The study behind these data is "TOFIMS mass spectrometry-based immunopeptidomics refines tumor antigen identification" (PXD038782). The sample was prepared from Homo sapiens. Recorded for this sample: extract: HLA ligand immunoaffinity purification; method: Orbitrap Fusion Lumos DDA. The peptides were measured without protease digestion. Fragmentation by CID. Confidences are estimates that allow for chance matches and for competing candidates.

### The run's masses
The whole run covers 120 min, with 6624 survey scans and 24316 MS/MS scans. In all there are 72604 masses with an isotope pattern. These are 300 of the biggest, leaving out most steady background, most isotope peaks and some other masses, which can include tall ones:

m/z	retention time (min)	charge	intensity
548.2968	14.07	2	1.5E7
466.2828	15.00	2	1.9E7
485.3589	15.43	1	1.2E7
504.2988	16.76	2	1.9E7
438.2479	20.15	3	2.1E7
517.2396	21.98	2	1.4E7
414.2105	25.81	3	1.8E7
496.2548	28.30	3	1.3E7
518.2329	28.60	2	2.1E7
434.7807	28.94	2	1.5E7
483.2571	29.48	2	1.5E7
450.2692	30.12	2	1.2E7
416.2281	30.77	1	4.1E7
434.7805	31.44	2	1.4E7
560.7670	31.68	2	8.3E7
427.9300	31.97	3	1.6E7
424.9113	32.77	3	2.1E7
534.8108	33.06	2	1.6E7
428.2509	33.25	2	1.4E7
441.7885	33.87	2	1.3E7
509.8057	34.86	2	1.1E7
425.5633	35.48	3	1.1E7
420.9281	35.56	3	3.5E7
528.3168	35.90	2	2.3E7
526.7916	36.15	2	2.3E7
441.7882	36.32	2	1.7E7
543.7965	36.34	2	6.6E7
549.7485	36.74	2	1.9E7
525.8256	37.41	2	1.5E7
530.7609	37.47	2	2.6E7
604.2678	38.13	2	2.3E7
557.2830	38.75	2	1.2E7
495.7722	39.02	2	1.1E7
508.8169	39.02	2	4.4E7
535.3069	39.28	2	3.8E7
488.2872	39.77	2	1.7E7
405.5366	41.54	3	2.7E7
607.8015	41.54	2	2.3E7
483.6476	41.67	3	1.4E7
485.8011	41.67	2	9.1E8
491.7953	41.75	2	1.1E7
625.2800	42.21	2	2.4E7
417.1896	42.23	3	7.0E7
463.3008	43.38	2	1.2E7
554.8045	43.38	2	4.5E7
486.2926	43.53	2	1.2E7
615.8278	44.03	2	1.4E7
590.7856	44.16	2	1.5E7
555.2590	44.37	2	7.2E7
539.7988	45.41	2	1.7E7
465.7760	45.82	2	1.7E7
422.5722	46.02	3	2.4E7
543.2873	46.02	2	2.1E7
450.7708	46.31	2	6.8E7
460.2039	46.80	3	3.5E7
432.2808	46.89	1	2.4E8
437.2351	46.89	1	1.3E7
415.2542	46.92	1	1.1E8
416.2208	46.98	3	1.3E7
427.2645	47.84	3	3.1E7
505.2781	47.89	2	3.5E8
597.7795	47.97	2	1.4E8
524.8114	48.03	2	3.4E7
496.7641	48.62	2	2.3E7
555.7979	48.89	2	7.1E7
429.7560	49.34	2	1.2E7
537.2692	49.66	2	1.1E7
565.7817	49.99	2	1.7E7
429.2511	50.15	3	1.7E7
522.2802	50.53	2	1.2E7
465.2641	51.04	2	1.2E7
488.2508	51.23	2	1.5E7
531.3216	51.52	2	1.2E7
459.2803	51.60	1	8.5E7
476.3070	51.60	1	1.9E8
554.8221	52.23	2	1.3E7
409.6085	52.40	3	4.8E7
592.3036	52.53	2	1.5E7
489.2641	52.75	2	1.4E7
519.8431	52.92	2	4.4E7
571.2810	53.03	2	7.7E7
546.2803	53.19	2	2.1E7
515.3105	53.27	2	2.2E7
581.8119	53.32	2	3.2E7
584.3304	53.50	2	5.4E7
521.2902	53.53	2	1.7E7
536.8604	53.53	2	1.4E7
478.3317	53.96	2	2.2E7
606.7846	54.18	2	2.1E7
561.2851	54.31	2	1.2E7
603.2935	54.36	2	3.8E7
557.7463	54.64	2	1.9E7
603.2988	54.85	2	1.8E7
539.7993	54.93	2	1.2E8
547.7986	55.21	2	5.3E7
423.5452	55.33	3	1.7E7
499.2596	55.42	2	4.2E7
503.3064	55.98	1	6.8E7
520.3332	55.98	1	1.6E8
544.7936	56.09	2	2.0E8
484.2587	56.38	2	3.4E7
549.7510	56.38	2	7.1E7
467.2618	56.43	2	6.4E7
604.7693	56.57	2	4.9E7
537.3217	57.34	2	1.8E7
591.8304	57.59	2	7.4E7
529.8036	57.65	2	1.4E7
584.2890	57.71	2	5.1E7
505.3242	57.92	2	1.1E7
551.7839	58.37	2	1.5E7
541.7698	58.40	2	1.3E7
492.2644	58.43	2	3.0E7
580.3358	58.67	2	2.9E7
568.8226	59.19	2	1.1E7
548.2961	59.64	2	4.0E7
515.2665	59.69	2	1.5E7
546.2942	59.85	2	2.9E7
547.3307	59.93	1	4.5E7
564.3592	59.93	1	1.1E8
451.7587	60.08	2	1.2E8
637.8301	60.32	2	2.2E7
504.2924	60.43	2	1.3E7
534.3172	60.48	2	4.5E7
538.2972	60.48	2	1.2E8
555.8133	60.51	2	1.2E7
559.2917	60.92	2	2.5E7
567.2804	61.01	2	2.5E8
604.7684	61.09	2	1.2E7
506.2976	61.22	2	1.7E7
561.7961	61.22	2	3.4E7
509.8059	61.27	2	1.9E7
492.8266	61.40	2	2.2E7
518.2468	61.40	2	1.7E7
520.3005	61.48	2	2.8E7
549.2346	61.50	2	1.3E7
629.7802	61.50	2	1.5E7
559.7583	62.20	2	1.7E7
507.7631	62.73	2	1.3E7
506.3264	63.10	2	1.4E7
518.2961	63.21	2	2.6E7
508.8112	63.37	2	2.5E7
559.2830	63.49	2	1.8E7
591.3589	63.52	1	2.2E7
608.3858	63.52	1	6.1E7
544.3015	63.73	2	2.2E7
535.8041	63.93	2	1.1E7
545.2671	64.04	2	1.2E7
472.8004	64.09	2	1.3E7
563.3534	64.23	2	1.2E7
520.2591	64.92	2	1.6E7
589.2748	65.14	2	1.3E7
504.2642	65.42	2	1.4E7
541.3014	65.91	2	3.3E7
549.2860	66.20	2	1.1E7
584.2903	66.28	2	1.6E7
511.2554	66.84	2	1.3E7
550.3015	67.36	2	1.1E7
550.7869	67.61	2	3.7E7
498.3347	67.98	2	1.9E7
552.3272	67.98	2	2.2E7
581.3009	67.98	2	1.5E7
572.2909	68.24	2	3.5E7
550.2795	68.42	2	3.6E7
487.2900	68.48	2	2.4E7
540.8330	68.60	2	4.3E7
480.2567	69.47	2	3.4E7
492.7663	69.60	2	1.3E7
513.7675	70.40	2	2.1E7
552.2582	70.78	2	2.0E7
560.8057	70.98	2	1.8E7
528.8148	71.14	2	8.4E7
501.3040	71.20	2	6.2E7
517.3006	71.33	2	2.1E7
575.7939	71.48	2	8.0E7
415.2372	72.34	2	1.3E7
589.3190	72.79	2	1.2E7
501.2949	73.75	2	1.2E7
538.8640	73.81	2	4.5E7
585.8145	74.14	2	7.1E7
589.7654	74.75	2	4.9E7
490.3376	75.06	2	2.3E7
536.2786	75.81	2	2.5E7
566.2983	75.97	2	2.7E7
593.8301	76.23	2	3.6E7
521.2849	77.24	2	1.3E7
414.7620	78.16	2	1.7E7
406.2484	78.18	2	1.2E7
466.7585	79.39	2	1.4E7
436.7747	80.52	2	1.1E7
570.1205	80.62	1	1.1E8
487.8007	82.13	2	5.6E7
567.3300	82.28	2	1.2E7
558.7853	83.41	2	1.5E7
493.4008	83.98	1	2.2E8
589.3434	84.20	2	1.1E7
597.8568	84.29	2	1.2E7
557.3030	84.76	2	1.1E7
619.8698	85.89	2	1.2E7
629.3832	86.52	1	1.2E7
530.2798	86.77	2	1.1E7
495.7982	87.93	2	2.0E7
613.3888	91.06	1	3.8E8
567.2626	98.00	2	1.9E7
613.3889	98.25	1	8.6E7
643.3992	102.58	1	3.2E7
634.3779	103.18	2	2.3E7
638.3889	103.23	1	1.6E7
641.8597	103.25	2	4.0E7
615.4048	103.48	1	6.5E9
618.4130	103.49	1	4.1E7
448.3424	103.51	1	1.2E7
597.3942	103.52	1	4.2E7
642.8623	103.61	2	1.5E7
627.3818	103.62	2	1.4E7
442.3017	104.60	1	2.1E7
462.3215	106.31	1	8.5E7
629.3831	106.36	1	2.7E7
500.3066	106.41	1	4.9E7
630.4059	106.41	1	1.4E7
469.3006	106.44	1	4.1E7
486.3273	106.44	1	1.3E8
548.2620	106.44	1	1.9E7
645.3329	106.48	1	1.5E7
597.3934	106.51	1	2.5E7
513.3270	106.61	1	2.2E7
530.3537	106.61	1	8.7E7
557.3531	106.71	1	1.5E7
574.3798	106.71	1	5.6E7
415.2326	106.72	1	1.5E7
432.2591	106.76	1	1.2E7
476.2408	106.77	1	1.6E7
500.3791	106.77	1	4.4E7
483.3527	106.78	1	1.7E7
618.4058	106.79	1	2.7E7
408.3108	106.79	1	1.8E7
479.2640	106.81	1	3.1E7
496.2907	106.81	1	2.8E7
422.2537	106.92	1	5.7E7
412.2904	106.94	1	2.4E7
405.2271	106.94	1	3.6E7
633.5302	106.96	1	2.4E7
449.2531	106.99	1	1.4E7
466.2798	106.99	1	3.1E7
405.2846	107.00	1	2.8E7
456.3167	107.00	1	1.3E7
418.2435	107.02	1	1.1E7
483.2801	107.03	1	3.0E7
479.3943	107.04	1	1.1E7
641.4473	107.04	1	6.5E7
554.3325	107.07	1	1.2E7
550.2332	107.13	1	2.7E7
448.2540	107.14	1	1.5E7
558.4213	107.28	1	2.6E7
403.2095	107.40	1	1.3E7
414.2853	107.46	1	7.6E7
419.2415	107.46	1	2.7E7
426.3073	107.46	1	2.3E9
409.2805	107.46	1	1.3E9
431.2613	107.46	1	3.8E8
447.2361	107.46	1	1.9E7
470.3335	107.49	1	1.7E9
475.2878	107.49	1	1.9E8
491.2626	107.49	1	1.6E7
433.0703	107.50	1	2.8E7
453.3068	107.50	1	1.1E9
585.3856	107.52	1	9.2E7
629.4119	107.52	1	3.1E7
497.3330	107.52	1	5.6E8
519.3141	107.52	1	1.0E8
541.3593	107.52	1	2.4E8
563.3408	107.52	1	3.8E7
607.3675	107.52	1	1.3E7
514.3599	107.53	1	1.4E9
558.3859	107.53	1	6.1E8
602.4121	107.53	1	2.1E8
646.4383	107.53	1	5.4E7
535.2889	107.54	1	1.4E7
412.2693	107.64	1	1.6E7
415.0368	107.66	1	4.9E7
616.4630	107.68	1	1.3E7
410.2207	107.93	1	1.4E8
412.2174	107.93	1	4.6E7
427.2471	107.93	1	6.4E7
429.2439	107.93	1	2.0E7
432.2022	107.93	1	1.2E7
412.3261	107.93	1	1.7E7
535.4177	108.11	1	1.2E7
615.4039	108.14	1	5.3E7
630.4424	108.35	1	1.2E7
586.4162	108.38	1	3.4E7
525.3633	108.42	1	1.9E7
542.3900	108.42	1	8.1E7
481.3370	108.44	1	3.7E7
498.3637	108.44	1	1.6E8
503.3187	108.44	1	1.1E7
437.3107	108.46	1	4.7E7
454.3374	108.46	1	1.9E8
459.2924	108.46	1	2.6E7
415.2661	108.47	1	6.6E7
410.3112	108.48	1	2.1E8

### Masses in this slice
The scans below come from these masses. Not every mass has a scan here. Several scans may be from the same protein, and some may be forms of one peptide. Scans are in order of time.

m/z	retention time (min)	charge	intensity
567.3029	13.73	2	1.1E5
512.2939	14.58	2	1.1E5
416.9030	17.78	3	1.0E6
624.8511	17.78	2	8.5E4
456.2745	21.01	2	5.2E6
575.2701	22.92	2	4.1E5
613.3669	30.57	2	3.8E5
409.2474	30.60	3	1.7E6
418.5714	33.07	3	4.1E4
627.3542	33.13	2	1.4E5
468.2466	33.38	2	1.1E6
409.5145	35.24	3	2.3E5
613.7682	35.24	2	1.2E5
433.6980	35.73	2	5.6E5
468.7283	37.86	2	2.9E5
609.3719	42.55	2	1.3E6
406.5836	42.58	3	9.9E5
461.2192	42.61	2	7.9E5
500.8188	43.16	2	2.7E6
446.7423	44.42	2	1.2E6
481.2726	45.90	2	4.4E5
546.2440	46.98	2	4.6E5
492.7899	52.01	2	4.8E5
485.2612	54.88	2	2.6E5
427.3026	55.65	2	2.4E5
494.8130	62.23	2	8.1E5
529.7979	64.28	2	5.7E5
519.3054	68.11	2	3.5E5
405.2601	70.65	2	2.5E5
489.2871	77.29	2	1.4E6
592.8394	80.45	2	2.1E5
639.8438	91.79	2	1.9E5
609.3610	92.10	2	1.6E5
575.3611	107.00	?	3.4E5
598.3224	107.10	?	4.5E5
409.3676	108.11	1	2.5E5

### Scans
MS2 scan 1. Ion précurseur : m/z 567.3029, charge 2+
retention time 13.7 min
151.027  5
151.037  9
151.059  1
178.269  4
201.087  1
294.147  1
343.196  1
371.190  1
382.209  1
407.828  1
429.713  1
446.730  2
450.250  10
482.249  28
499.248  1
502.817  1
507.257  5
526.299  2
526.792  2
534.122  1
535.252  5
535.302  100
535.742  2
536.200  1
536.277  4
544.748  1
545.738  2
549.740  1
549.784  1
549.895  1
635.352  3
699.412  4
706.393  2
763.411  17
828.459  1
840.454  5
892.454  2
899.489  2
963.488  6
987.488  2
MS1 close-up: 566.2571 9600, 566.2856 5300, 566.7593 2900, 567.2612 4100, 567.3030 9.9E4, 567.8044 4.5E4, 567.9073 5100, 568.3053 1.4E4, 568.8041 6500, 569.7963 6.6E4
Match: AVAEGAKNVM(+15.99)K [secure]
Protein: Serine/threonine-protein kinase N2 (PKN2, Q16513)
Fragment ions:
535.302  precursor-CH4SO 2+
482.249  y9 2+
763.411  y7
450.250  y9-CH4SO 2+
963.488  y9
507.257  y4
840.454  b9
699.412  y7-CH4SO
635.352  y5
892.454  y8
899.489  y9-CH4SO
987.488  b10
706.393  y6
446.730  y8 2+
294.147  y2
382.209  y7 2+
499.248  b6
371.190  b4
343.196  a4
828.459  y8-CH4SO

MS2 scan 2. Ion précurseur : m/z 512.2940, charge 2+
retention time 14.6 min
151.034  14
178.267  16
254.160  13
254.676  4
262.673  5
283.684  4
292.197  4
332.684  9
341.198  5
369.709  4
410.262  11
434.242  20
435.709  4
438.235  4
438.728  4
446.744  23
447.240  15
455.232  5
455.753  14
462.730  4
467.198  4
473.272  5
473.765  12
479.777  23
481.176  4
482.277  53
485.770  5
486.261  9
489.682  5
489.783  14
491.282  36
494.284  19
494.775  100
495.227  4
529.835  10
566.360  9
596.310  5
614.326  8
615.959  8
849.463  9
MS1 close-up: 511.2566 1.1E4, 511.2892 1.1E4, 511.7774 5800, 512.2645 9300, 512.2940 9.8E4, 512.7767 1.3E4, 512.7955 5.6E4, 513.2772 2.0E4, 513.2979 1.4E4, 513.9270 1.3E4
Match: RPRRDGPGL [secure]
Protein: NAD-dependent protein deacetylase sirtuin-1 (SIRT1, Q96EB6)
Fragment ions:
446.744  b8 2+
434.242  y8 2+
254.160  b2
410.262  b3
849.463  y8-H2O
566.360  b4
332.684  b5-NH3 2+
614.326  y6
596.310  y6-H2O
341.198  b5 2+
283.684  b4 2+
438.235  b8-NH3 2+
369.709  b6 2+

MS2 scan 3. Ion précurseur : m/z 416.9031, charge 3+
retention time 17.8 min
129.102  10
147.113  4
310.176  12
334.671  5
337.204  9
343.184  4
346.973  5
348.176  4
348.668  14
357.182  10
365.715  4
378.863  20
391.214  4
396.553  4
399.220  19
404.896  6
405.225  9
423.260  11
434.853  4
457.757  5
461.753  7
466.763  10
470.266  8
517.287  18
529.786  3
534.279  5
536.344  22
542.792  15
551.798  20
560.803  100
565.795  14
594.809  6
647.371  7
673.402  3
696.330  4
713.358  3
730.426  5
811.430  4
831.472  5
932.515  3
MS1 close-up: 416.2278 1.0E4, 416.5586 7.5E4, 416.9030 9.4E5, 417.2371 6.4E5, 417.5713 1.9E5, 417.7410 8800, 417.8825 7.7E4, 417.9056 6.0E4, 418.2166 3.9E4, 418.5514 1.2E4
Match: KSTTTGHLIYK [secure]
Protein: Elongation factor 1-alpha 1 (EEF1A1, P68104) (or a close relative)
Fragment ions:
560.803  y10 2+
536.344  y4
551.798  b10 2+
517.287  y9 2+
542.792  b10-H2O 2+
348.668  b7-NH3 2+
310.176  y2
423.260  y3
357.182  b7 2+
466.763  y8 2+
129.102  y1-H2O
337.204  y5 2+
470.266  b9 2+
461.753  b9-NH3 2+
730.426  y6
457.757  y8-H2O 2+
831.472  y7
348.176  b7-H2O 2+
365.715  y6 2+
147.113  y1
696.330  b7-NH3
932.515  y8
673.402  y5
713.358  b7

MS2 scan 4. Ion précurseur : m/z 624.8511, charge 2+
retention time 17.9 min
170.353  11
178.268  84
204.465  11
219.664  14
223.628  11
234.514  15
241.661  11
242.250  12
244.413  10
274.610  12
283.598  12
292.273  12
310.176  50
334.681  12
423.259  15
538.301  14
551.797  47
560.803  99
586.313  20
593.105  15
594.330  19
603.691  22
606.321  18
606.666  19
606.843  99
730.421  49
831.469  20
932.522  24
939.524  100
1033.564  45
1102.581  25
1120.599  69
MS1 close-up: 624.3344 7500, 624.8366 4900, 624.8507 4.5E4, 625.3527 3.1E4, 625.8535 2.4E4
Same neutral mass as scan 3, in a different charge state and at about the same time. Recurring here: that scan's b10 2+, y2, y3, y6, y7, y8 and y10 2+.
Match: KSTTTGHLIYK [secure]
Protein: Elongation factor 1-alpha 1 (EEF1A1, P68104) (or a close relative)
Fragment ions:
939.524  b9
560.803  y10 2+
1120.599  y10
310.176  y2
730.421  y6
551.797  b10 2+
1033.564  y9
1102.581  b10
932.522  y8
831.469  y7
423.259  y3

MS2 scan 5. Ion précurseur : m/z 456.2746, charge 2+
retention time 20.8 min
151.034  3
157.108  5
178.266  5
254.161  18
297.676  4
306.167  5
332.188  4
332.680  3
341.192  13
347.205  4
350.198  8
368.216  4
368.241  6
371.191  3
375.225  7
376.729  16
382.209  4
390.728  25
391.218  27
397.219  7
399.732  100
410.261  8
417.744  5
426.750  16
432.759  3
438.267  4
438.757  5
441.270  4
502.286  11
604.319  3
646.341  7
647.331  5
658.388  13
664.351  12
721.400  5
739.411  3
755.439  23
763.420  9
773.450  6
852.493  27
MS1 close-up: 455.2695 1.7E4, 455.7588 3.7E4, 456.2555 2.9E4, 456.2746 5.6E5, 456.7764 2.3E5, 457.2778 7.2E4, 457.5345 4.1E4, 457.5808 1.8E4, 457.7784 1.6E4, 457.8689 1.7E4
Match: RPRPVSLS [uncertain]; RPRSVPSI [outside chance]
Fragment ions, taking the likeliest candidate:
755.439  y7
254.161  b2
658.388  y6
502.286  y5
410.261  b3
306.167  y3

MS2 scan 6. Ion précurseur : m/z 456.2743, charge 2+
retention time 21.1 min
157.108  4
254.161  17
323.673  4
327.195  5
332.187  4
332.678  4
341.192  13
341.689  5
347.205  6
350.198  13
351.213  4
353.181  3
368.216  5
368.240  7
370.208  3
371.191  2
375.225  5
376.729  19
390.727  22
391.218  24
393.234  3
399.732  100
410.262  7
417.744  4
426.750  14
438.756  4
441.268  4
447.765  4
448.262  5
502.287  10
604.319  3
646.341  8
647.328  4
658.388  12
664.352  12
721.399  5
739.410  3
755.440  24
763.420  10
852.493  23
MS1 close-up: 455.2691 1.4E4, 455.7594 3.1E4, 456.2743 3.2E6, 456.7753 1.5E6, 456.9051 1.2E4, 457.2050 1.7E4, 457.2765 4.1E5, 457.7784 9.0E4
Match: RPRPSSVL [probable]
Fragment ions:
755.440  y7
390.727  b7 2+
254.161  b2
341.192  b6 2+
658.388  y6
664.352  b6-NH3
502.287  y5
763.420  b7-NH3
410.262  b3
332.187  b6-H2O 2+
447.765  precursor-NH3 2+
351.213  int. PRP
332.678  b6-NH3 2+
393.234  b3-NH3
371.191  int. PSSV

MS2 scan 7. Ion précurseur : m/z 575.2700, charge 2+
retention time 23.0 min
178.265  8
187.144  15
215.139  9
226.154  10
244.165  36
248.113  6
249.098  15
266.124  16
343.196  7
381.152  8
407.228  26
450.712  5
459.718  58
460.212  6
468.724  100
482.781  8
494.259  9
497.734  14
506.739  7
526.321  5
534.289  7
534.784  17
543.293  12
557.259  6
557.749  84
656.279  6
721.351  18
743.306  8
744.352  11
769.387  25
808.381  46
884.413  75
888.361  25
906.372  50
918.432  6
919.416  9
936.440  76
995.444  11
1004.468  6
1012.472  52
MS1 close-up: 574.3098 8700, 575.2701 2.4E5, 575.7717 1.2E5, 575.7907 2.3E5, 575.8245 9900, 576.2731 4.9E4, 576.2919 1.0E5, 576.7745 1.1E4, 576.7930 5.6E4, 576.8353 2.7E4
Match: HQDFQSYPK [secure]
Protein: Interleukin-1 receptor type 2 (IL1R2, P27930)
Fragment ions:
884.413  y7
1012.472  y8
906.372  b7
244.165  y2
407.228  y3
769.387  y6
888.361  b7-H2O
266.124  b2
249.098  b2-NH3
497.734  y8-H2O 2+
995.444  y8-NH3
226.154  y2-H2O
494.259  y4
381.152  b3
743.306  b6
506.739  y8 2+
248.113  b2-H2O
656.279  b5
Likely co-fragmented peptide: TIQSGEQPYK [z=2] - b2 215.139, b3 343.196, y6 721.351, b7 744.352, y7 808.381, y8 936.440, b9 1004.468

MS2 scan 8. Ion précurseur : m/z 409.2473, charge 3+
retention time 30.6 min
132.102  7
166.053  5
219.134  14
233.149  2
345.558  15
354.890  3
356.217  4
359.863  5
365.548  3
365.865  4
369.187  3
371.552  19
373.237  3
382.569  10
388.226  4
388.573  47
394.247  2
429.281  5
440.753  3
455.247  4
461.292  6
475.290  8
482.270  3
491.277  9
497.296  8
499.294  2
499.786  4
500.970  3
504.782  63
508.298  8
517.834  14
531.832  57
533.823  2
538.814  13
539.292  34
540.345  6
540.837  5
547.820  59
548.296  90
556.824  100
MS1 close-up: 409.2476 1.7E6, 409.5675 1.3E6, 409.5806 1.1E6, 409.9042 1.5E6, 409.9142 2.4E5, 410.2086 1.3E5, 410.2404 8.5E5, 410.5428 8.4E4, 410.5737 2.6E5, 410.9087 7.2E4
Match: IPQKQREITL [probable]
Protein: Nucleolar RNA helicase 2 (DDX21, Q9NR30)
Fragment ions:
556.824  y9 2+
547.820  b9 2+
371.552  y9 3+
538.814  b9-H2O 2+
497.296  b8 2+
508.298  y8 2+
132.102  y1
499.786  y8-NH3 2+
440.753  b7 2+
482.270  int. PQKQ
499.294  y8-H2O 2+
233.149  y2

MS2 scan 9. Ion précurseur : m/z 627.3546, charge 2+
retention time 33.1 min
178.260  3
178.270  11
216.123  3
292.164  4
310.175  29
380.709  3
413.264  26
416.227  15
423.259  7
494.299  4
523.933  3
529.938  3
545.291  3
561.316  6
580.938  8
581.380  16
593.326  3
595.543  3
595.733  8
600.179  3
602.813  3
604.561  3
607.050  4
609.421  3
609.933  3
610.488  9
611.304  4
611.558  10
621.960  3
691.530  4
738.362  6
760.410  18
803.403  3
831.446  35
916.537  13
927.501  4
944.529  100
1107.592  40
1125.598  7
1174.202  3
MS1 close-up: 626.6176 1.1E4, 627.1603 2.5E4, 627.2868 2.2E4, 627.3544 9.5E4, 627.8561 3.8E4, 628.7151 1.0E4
Match: RLYQAQALYK [probable]
Protein: Intraflagellar transport protein 70B (IFT70B, Q8N4P2) (or a close relative)
Fragment ions:
944.529  b8
1107.592  b9
831.446  b7
310.175  y2
760.410  b6
416.227  b7 2+
916.537  a8
423.259  y3
561.316  b4
292.164  y2-H2O
494.299  y4
927.501  b8-NH3
380.709  b6 2+
545.291  b9-H2O 2+

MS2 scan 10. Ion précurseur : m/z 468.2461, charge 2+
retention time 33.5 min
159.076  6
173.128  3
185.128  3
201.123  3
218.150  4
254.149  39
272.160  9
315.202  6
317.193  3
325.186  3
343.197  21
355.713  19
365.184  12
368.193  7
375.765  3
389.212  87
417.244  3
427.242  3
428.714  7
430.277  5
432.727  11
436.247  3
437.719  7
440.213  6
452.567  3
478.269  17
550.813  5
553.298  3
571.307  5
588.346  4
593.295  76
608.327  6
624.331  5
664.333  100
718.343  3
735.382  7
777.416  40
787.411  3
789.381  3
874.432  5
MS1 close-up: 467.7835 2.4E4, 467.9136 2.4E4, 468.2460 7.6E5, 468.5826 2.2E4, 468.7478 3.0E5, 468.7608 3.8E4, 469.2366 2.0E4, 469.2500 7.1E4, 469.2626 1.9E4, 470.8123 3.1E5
Match: ASLADIM(+15.99)AK [secure]
Protein: Large ribosomal subunit protein eL24 (RPL24, P83731)
Fragment ions:
664.333  y6
389.212  y7 2+
593.295  y5
777.416  y7
254.149  b3-H2O
343.197  b4
478.269  y4
365.184  y3
432.727  y8 2+
272.160  b3
159.076  b2
440.213  b5-H2O
315.202  a4
571.307  b6
218.150  y2
436.247  precursor-CH4SO 2+
325.186  b4-H2O
718.343  b7
201.123  y2-NH3
553.298  b6-H2O
185.128  int. LA
789.381  b8

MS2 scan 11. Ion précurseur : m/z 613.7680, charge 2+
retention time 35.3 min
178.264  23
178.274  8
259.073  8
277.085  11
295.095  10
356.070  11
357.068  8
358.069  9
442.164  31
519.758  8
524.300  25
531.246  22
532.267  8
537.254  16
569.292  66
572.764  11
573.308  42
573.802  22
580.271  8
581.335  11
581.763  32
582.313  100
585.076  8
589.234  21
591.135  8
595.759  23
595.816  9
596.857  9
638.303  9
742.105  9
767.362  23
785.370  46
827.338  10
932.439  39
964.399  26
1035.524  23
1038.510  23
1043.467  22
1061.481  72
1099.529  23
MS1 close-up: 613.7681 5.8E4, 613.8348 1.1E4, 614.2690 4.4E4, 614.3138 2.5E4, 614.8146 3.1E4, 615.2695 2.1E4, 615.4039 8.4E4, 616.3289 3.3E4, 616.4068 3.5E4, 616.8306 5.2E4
Match: VYHHTFFEM(+15.99) [secure]
Protein: Alanine--tRNA ligase, cytoplasmic (AARS1, P49588)
Fragment ions:
1061.481  b8
785.370  b6
932.439  b7
442.164  y3
964.399  y7
767.362  b6-H2O
1043.467  b8-H2O
531.246  b8 2+
589.234  y4
537.254  b4
277.085  y2-H2O
295.095  y2
827.338  y6
638.303  b5

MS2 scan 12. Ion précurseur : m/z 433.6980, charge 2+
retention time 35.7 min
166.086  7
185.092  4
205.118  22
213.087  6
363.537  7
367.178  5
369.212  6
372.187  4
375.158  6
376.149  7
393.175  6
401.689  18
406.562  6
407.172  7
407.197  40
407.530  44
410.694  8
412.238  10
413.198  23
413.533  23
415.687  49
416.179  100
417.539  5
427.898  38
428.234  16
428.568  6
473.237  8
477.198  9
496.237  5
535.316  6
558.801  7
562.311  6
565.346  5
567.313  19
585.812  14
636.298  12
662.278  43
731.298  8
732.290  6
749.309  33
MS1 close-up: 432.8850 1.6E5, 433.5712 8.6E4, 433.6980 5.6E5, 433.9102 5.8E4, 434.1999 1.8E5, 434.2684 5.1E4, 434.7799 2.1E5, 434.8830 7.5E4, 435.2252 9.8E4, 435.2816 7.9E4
Match: DPYTGQSV [secure]
Protein: Plectin (PLEC, Q15149)
Fragment ions:
662.278  b6
749.309  b7
205.118  y2
636.298  y6-H2O
477.198  b4
473.237  y5-H2O
731.298  b7-H2O
376.149  b3
732.290  b7-NH3
213.087  b2
185.092  a2
372.187  y4-H2O

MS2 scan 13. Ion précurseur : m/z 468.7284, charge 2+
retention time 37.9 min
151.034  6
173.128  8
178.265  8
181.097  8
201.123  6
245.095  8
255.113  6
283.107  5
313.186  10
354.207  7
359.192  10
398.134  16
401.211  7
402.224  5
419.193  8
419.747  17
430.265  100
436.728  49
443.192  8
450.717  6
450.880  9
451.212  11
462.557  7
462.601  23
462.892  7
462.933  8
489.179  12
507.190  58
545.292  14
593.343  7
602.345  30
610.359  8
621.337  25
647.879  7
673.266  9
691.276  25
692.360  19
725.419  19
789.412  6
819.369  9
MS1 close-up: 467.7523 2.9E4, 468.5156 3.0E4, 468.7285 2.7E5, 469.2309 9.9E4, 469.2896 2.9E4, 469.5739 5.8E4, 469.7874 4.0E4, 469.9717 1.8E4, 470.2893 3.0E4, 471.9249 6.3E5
Match: M(+15.99)PFDPSKV [secure]
Protein: Filamin-B (FLNB, O75369)
Fragment ions:
430.265  y4
507.190  b4
436.728  precursor-CH4SO 2+
691.276  b6
692.360  y6
545.292  y5
489.179  b4-H2O
313.186  int. PSK
673.266  b6-H2O
819.369  b7
443.192  b4-CH4SO
245.095  b2
181.097  b2-CH4SO
789.412  y7

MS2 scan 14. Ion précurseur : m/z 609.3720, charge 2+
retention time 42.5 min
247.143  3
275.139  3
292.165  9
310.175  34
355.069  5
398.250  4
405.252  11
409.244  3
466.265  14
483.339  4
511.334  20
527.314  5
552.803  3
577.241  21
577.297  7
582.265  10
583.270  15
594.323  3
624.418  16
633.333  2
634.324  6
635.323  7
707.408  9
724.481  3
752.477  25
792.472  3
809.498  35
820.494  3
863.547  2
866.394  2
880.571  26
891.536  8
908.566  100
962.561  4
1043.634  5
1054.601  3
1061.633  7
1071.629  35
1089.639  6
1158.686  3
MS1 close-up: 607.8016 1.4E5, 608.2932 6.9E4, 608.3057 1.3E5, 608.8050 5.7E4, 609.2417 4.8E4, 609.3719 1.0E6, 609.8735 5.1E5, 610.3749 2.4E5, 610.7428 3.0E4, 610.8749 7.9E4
Match: RVAAILQGVYK [secure]
Protein: Acyl-CoA dehydrogenase family member 10 (ACAD10, Q6JQN1)
Fragment ions:
908.566  b9
809.498  b8
1071.629  b10
310.175  y2
880.571  a9
752.477  b7
511.334  b5
624.418  b6
466.265  y4
405.252  b8 2+
707.408  y6
292.165  y2-H2O
891.536  y8
1061.633  y10
577.297  y5-NH3
527.314  b10-H2O 2+
1043.634  a10
483.339  a5
398.250  b4
962.561  y9
594.323  y5
409.244  y3
792.472  b8-NH3
724.481  a7
1054.601  b10-NH3
820.494  y7

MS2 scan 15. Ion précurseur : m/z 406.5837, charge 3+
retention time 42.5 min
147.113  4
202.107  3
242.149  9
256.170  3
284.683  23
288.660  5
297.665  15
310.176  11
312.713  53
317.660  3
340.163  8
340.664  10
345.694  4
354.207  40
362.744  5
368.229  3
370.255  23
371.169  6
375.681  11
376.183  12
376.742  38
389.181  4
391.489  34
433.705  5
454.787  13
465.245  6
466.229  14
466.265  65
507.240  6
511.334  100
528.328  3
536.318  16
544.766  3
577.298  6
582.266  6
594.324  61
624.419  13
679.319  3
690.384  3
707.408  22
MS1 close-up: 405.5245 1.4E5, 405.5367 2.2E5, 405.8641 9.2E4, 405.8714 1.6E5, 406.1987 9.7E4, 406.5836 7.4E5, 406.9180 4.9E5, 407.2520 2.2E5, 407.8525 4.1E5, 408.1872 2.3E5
Same neutral mass as scan 14, at another charge and at about the same time. Shared peaks include scan 14's b5, b6, y2, y4, y5 and y6.
Match: RVAAILQGVYK [secure]
Protein: Acyl-CoA dehydrogenase family member 10 (ACAD10, Q6JQN1)
Fragment ions:
511.334  b5
466.265  y4
594.324  y5
312.713  b6 2+
354.207  y6 2+
376.742  b7 2+
707.408  y6
536.318  b10 2+
297.665  y5 2+
624.419  b6
454.787  b9 2+
310.176  y2
242.149  int. LQ
577.298  y5-NH3
345.694  y6-NH3 2+
147.113  y1
256.170  b5 2+
368.229  b7-NH3 2+
690.384  y6-NH3

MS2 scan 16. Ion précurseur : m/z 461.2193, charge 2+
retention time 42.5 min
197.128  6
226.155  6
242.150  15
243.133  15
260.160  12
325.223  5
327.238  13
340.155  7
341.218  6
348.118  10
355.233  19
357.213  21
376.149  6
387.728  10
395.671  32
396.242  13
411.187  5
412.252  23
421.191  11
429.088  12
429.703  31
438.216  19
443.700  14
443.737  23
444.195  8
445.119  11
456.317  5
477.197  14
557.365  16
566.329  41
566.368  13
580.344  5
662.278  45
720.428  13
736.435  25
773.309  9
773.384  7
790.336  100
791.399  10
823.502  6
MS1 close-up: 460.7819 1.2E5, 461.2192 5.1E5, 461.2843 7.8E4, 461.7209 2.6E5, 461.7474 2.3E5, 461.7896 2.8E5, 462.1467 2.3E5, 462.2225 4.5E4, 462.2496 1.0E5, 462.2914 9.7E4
Match: DPYTGQQI [secure]
Protein: Plectin (PLEC, Q15149) (or a close relative)
Fragment ions:
790.336  b7
662.278  b6
243.133  y2-NH3
242.150  y2-H2O
477.197  b4
260.160  y2
773.309  b7-NH3
376.149  b3
Likely co-fragmented peptide: VPKLQPQI [z=2] - b2 197.128, b3 325.223, y3 357.213, b5 566.368, y7 823.502

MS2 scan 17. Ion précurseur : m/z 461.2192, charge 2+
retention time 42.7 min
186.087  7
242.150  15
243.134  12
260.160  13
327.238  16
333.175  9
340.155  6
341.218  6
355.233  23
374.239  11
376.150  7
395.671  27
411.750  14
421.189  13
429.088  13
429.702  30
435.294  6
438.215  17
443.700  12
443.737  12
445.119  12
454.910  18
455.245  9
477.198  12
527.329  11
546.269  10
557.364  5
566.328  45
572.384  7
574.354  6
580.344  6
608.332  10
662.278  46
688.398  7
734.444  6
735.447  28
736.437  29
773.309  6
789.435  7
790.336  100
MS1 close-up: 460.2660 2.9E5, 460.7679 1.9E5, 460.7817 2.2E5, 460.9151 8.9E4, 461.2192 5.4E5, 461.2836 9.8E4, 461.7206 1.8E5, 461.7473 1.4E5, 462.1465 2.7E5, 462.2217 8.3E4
The same precursor as scan 16 and at about the same time. The peaks in common include that scan's b3, b4, b6, b7 and y2.
Match: DPYTGQQI [secure]
Protein: Plectin (PLEC, Q15149) (or a close relative)
Fragment ions:
790.336  b7
662.278  b6
242.150  y2-H2O
260.160  y2
243.134  y2-NH3
477.198  b4
376.150  b3
773.309  b7-NH3

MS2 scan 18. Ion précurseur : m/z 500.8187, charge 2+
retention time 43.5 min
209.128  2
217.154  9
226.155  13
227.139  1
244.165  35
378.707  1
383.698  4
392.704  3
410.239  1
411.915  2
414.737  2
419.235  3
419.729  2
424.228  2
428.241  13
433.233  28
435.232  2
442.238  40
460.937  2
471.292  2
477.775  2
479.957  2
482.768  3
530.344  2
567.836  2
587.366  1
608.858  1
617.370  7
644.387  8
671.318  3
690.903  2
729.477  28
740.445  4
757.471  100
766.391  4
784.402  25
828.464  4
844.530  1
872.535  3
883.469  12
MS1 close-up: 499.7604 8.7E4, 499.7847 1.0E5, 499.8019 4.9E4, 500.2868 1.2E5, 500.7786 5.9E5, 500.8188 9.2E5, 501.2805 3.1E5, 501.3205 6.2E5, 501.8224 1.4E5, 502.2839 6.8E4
Match: RLFIGGIPK [secure]
Protein: RNA-binding protein 47 (RBM47, A0AV96)
Fragment ions:
757.471  b7
244.165  y2
729.477  a7
226.155  y2-H2O
644.387  b6
740.445  b7-NH3
471.292  y5
530.344  b4
587.366  b5
227.139  y2-NH3
844.530  y8

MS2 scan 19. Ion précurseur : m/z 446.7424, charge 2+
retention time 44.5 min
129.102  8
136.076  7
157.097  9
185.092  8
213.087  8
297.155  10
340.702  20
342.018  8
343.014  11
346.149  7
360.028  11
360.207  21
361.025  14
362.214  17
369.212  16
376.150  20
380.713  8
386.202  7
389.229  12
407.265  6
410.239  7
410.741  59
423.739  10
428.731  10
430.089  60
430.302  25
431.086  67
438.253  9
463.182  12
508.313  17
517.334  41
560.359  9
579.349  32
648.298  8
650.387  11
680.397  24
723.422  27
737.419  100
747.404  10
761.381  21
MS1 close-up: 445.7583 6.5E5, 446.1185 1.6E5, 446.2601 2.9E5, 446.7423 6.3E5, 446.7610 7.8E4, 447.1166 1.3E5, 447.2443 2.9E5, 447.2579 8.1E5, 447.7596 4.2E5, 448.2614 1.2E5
Match: DPYSGKLI [secure]
Protein: Plectin (PLEC, Q15149)
Fragment ions:
517.334  y5
430.302  y4
680.397  y6
761.381  b7
376.150  b3
340.702  y6 2+
463.182  b4
389.229  y7 2+
185.092  a2
648.298  b6
213.087  b2
380.713  y7-NH3 2+
136.076  imm(Y)
Likely co-fragmented peptide: GVSAATFLK [z=2] - b2 157.097, b5 386.202, y3 407.265, y4 508.313, y5 579.349, y6 650.387, y7 737.419, b8 747.404

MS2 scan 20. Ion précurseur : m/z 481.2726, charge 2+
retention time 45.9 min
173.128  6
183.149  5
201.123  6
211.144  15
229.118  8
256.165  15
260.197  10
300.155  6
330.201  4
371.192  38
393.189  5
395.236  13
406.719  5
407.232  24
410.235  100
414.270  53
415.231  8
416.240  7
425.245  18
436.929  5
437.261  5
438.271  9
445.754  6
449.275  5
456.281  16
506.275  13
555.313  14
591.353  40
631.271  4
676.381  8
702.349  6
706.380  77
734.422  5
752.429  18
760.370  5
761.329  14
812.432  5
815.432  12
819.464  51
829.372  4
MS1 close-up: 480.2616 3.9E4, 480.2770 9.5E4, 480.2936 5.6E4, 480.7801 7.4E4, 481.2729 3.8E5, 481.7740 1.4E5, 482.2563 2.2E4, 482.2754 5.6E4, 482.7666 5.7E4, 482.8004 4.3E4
Match: AALDIAM(+15.99)IK [secure]
Protein: Acyl-CoA dehydrogenase family member 10 (ACAD10, Q6JQN1)
Fragment ions:
410.235  y7 2+
706.380  y6
414.270  y4-CH4SO
819.464  y7
591.353  y5
371.192  b4
407.232  y3
256.165  b3
555.313  b6
815.432  b8
260.197  y2
229.118  int. LD
702.349  b7
300.155  int. ALD
201.123  int. LD-CO
445.754  y8 2+
449.275  precursor-CH4SO 2+

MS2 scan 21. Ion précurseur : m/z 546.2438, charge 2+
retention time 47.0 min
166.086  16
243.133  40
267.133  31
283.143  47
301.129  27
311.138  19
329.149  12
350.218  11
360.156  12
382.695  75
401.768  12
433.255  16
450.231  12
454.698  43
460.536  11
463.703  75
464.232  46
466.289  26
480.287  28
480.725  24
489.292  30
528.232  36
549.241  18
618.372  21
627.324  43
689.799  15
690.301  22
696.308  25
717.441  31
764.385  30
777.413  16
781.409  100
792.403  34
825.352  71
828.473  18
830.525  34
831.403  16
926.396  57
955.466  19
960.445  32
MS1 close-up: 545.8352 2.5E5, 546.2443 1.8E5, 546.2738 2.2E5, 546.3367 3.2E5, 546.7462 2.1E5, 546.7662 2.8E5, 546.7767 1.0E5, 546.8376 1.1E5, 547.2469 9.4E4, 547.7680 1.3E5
Match: GYRGDFETF [secure]
Protein: ATP-binding cassette sub-family F member 3 (ABCF3, Q9NUQ8)
Fragment ions:
463.703  b8 2+
825.352  b7
926.396  b8
454.698  b8-H2O 2+
267.133  y2
696.308  b6
549.241  b5
166.086  y1
Likely co-fragmented peptide: HYAALAHYF [z=2] - b2 301.129, y2 329.149, b6 627.324, b7 764.385, y7 792.403, y8 955.466

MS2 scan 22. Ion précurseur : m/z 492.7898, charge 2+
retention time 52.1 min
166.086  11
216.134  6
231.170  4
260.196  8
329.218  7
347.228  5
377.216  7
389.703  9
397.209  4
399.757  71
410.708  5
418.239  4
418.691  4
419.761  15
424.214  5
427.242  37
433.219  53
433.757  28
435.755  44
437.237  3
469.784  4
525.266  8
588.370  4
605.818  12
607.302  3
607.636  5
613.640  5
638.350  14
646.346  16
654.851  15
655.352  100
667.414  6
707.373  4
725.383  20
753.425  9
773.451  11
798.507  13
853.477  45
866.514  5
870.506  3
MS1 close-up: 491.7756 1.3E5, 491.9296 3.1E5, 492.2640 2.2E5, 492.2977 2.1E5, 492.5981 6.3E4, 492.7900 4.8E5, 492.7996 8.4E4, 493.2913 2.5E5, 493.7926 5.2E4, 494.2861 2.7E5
Match: DAPIQLSKI [secure]
Protein: ATP-binding cassette sub-family F member 3 (ABCF3, Q9NUQ8)
Fragment ions:
399.757  y7 2+
853.477  b8
427.242  b8 2+
725.383  b7
638.350  b6
798.507  y7
260.196  y2
525.266  b5
329.218  y3-H2O
667.414  int. PIQLSK
347.228  y3
707.373  b7-H2O
397.209  b4
588.370  y5
418.239  b8-H2O 2+
Likely co-fragmented peptide: LPDGRTLIV [z=2] - y2 231.170, b7 753.425, y7 773.451, b8 866.514, y8 870.506

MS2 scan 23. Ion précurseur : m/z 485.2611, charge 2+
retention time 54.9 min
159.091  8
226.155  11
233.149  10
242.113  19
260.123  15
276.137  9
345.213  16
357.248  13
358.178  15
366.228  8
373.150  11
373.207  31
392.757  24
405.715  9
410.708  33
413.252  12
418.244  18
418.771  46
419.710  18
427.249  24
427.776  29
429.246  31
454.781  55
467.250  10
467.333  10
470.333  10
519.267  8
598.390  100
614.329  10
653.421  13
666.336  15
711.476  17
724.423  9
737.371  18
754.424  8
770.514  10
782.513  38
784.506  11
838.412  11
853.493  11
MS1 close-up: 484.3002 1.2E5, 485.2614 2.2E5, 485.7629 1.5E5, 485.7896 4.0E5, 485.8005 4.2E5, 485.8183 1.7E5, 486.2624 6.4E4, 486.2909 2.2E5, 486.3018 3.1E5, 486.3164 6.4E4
Match: ASRGFFATL [probable]
Protein: Alanine--tRNA ligase, cytoplasmic (AARS1, P49588)
Fragment ions:
410.708  b8-H2O 2+
737.371  b7
419.710  b8 2+
666.336  b6
838.412  b8
233.149  y2
519.267  b5
Likely co-fragmented peptide: DAWKLPKI [z=2] - y3 357.248, b3 373.150, y4 470.333, b5 614.329, y6 784.506

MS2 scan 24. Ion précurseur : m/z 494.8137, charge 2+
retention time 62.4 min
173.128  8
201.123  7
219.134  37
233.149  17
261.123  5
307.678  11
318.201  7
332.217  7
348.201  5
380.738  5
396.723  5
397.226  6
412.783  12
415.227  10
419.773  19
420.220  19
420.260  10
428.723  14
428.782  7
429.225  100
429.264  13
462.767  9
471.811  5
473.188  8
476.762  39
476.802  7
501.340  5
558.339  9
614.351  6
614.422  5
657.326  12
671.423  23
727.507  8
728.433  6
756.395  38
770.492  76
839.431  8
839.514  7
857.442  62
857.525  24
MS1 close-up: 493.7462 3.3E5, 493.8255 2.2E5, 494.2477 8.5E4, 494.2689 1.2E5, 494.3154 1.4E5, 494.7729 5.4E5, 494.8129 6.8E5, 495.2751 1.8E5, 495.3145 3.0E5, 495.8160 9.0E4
Match: LPHPIIVSI [secure]
Protein: TBC1 domain family member 8 (TBC1D8, O95759)
Fragment ions:
770.492  b7
219.134  y2
857.525  b8
671.423  b6
429.264  b8 2+
420.260  b8-H2O 2+
558.339  b5
201.123  y2-H2O
318.201  y3
839.514  b8-H2O
380.738  y7-H2O 2+
348.201  b3
Likely co-fragmented peptide: LPVEAM(+15.99)VTI [z=2] - y2 233.149, y3 332.217, b6 657.326, b7 756.395, b8 857.442

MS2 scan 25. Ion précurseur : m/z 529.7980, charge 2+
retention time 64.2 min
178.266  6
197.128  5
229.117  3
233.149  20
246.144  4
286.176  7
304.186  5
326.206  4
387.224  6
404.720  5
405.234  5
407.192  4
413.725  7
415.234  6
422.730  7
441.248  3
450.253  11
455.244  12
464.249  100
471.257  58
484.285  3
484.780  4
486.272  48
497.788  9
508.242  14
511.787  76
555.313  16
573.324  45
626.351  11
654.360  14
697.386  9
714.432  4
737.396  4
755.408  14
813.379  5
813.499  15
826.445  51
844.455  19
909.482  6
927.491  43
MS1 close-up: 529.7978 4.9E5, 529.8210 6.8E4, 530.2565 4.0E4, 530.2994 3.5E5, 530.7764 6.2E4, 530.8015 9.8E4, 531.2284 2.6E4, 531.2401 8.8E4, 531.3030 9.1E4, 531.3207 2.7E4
Match: VPFAAPATATI [secure]
Protein: RNA-binding protein 47 (RBM47, A0AV96)
Fragment ions:
826.445  b9
486.272  b5
573.324  y6
927.491  b10
233.149  y2
844.455  y9-H2O
555.313  y6-H2O
654.360  b7
755.408  b8
626.351  y7-H2O
697.386  y8-H2O
286.176  y3-H2O
415.234  b4
387.224  y4-H2O
909.482  b10-H2O
405.234  y4
304.186  y3
197.128  b2
737.396  b8-H2O

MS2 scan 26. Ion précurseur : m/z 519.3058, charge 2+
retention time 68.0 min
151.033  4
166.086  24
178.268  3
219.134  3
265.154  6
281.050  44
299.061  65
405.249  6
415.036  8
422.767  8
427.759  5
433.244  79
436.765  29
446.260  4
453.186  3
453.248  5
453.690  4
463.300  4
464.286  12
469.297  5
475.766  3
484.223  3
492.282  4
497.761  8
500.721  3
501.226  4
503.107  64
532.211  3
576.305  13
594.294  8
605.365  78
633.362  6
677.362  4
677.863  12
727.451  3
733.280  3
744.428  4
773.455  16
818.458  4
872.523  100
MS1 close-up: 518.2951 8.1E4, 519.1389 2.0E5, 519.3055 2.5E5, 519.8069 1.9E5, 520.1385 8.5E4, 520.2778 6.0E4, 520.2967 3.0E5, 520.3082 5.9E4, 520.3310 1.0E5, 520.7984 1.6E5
Match: KYLSIPAVF [secure]
Protein: UDP-glucuronosyltransferase 1A4 (UGT1A4, P22310) (or a close relative)
Fragment ions:
872.523  b8
433.244  y4
605.365  b5
436.765  b8 2+
166.086  y1
773.455  b7
464.286  a4
265.154  y2
405.249  b3
633.362  y6
427.759  b8-H2O 2+
492.282  b4

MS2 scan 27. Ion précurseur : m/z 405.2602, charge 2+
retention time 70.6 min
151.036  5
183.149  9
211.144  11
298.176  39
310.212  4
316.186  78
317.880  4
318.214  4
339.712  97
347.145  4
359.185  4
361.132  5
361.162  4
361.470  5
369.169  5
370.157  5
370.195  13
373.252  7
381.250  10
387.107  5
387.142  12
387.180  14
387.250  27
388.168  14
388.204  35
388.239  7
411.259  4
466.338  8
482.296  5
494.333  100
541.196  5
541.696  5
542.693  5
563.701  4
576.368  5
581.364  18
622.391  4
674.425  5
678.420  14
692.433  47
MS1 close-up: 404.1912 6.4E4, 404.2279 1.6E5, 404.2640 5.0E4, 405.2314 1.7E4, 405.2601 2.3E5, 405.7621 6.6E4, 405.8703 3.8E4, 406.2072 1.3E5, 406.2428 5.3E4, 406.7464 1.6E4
Match: LPVALPTV [probable]
Protein: InaD-like protein (PATJ, Q8NI35)
Fragment ions:
494.333  b5
316.186  y3
692.433  b7
298.176  y3-H2O
581.364  y6-H2O
678.420  y7-H2O
211.144  b2
381.250  b4
183.149  a2
466.338  a5
674.425  b7-H2O
482.296  y5-H2O
310.212  b3
411.259  y4-H2O

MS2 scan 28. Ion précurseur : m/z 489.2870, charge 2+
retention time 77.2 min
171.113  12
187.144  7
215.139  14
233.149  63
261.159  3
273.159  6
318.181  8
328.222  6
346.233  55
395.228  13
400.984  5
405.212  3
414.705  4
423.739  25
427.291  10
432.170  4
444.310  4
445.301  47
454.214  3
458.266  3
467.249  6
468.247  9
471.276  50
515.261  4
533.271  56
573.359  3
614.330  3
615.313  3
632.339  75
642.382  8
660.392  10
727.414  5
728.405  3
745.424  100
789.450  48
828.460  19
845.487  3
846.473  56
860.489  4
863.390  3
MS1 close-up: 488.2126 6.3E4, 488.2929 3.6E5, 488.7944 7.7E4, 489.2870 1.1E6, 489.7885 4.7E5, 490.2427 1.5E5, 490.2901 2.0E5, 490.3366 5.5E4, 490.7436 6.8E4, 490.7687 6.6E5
Match: VAFSQVLTI [secure]
Protein: snRNA-activating protein complex subunit 2 (SNAPC2, Q13487)
Fragment ions:
745.424  b7
632.339  b6
233.149  y2
846.473  b8
533.271  b5
346.233  y3
789.450  y7-H2O
445.301  y4
828.460  b8-H2O
215.139  y2-H2O
171.113  b2
660.392  y6
427.291  y4-H2O
642.382  y6-H2O
318.181  b3
328.222  y3-H2O
727.414  b7-H2O
515.261  b5-H2O
860.489  y8-H2O
573.359  y5
615.313  b6-NH3
405.212  b4
614.330  b6-H2O

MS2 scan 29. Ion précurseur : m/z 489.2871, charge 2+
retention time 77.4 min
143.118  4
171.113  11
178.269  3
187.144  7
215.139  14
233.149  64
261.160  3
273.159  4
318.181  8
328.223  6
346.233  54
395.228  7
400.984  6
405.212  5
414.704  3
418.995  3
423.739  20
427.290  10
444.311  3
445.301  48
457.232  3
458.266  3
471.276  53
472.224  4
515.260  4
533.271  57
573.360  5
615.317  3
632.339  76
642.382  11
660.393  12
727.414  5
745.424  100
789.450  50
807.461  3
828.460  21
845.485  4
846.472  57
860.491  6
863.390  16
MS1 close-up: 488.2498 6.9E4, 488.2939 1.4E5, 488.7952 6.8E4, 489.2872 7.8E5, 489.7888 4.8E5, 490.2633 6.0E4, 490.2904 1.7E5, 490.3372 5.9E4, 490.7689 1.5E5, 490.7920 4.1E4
The same precursor as scan 28 and at about the same time. Recurring here: scan 28's b6, b7, b8, y2, y3, y4, y5 and y6.
Match: VAFSQVLTI [secure]
Protein: snRNA-activating protein complex subunit 2 (SNAPC2, Q13487)
Fragment ions:
745.424  b7
632.339  b6
233.149  y2
533.271  b5
846.472  b8
346.233  y3
789.450  y7-H2O
445.301  y4
828.460  b8-H2O
215.139  y2-H2O
660.393  y6
642.382  y6-H2O
171.113  b2
427.290  y4-H2O
318.181  b3
328.223  y3-H2O
860.491  y8-H2O
727.414  b7-H2O
573.360  y5
405.212  b4
515.260  b5-H2O
143.118  a2
615.317  b6-NH3
807.461  y7

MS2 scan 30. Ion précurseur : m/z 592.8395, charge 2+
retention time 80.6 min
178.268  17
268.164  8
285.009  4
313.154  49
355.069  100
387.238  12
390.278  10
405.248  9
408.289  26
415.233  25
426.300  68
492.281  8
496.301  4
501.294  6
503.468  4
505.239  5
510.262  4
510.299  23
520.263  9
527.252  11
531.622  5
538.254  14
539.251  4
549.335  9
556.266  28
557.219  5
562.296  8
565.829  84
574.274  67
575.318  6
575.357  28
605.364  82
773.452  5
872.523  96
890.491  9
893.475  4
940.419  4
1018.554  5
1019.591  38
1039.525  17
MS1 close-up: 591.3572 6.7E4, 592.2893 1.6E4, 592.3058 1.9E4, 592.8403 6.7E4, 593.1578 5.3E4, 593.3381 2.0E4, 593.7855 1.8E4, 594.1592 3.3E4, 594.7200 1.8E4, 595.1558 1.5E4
Relative to scan 26, the neutral mass is about 147.07 Da heavier. The peaks in common include scan 26's b3, b4, b5, b7 and b8. Shifted by that mass, divided by the ion's charge: scan 26's b8 2+ to 510.299 (b9 2+ here), y1 to 313.154 (y2 here).
Match: KYLSIPAVFF [secure]
Protein: UDP-glucuronosyltransferase 1A4 (UGT1A4, P22310) (or a close relative)
Fragment ions:
872.523  b8
605.364  b5
313.154  y2
1019.591  b9
415.233  int. PAVF
510.299  b9 2+
405.248  b3
268.164  int. PAV
492.281  b4
501.294  b9-H2O 2+
773.452  b7

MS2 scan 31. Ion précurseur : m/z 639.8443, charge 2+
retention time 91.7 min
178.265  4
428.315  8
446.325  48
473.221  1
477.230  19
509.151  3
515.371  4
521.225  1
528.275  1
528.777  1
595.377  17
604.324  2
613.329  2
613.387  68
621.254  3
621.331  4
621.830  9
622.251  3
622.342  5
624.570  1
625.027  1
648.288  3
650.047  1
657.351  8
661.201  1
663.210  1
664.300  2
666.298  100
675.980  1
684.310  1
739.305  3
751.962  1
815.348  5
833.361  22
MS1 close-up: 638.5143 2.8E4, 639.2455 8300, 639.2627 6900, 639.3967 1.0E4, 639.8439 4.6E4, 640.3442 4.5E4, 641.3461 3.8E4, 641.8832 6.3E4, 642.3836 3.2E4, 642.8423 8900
Match: not identified

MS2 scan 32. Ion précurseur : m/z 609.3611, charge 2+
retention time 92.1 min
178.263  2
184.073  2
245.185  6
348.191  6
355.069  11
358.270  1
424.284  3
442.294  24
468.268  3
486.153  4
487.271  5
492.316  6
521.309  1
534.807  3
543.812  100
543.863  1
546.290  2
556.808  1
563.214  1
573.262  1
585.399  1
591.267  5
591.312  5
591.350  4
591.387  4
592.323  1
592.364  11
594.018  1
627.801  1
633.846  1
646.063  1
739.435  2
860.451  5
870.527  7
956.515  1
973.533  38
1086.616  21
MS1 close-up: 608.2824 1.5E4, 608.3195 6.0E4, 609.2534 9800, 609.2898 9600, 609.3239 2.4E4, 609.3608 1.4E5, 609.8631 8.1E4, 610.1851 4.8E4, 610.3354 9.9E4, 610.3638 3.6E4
Match: IFSPTSNLLLL [secure]
Protein: Intermembrane lipid transfer protein VPS13A (VPS13A, Q96RL7)
Fragment ions:
973.533  b9
1086.616  b10
870.527  y8
348.191  b3
245.185  y2
860.451  b8
546.290  b5
358.270  y3
585.399  y5
956.515  b9-NH3

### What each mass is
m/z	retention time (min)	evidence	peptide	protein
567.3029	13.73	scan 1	AVAEGAKNVM(+15.99)K	PKN2
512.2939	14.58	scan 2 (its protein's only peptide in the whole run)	RPRRDGPGL	SIRT1 (rests on one peptide)
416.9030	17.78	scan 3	KSTTTGHLIYK	EEF1A1 (or a close relative)
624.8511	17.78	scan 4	KSTTTGHLIYK	EEF1A1 (or a close relative)
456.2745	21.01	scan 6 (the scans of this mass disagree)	RPRPSSVL	-
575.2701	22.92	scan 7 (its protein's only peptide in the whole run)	HQDFQSYPK	IL1R2 (rests on one peptide)
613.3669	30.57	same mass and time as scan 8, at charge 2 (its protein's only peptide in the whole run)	IPQKQREITL	DDX21 (rests on one peptide)
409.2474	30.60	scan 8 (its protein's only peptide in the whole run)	IPQKQREITL	DDX21 (rests on one peptide)
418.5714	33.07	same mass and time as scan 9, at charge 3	RLYQAQALYK	IFT70B (or a close relative)
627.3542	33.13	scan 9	RLYQAQALYK	IFT70B (or a close relative)
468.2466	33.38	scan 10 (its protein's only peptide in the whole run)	ASLADIM(+15.99)AK	RPL24 (rests on one peptide)
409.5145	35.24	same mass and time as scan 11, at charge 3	VYHHTFFEM(+15.99)	AARS1
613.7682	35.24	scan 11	VYHHTFFEM(+15.99)	AARS1
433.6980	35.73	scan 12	DPYTGQSV	PLEC
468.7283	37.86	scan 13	M(+15.99)PFDPSKV	FLNB
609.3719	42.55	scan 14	RVAAILQGVYK	ACAD10
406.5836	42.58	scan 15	RVAAILQGVYK	ACAD10
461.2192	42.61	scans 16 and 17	DPYTGQQI	PLEC (or a close relative)
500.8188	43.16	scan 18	RLFIGGIPK	RBM47
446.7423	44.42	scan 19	DPYSGKLI	PLEC
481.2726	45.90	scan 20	AALDIAM(+15.99)IK	ACAD10
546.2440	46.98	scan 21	GYRGDFETF	ABCF3
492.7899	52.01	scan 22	DAPIQLSKI	ABCF3
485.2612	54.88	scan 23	ASRGFFATL	AARS1
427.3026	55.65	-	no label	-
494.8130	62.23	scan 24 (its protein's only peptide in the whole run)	LPHPIIVSI	TBC1D8 (rests on one peptide)
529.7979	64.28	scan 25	VPFAAPATATI	RBM47
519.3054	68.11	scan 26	KYLSIPAVF	UGT1A4 (or a close relative)
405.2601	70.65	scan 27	LPVALPTV	PATJ
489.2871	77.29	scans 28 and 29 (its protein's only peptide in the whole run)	VAFSQVLTI	SNAPC2 (rests on one peptide)
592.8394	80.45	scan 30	KYLSIPAVFF	UGT1A4 (or a close relative)
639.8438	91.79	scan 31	no label	-
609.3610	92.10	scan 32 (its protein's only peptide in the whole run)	IFSPTSNLLLL	VPS13A (rests on one peptide)
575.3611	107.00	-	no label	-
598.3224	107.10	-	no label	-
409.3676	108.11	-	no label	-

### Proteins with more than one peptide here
- Scans 11 and 23: 2 peptides of Alanine--tRNA ligase, cytoplasmic (AARS1, P49588). These scans cover residues 92-100 and 341-349 of its 968 residues.
- Scans 12, 16, 17 and 19: 3 peptides of Plectin (PLEC, Q15149). These scans cover residues 2916-2923, 3244-3251 and 4153-4160 of its 4684 residues. 1 of the peptides could also come from a close relative.
- Scans 14, 15 and 20: 2 peptides of Acyl-CoA dehydrogenase family member 10 (ACAD10, Q6JQN1). These scans cover residues 557-567 and 989-997 of its 1059 residues.
- Scans 18 and 25: 2 peptides of RNA-binding protein 47 (RBM47, A0AV96). These scans cover residues 152-160 and 542-552 of its 593 residues.
- Scans 21 and 22: 2 peptides of ATP-binding cassette sub-family F member 3 (ABCF3, Q9NUQ8). These scans cover residues 88-96 and 404-412 of its 709 residues.
- Scans 26 and 30: 2 peptides of UDP-glucuronosyltransferase 1A4 (UGT1A4, P22310). These scans cover residues 163-172 of its 534 residues. Each could also come from a close relative.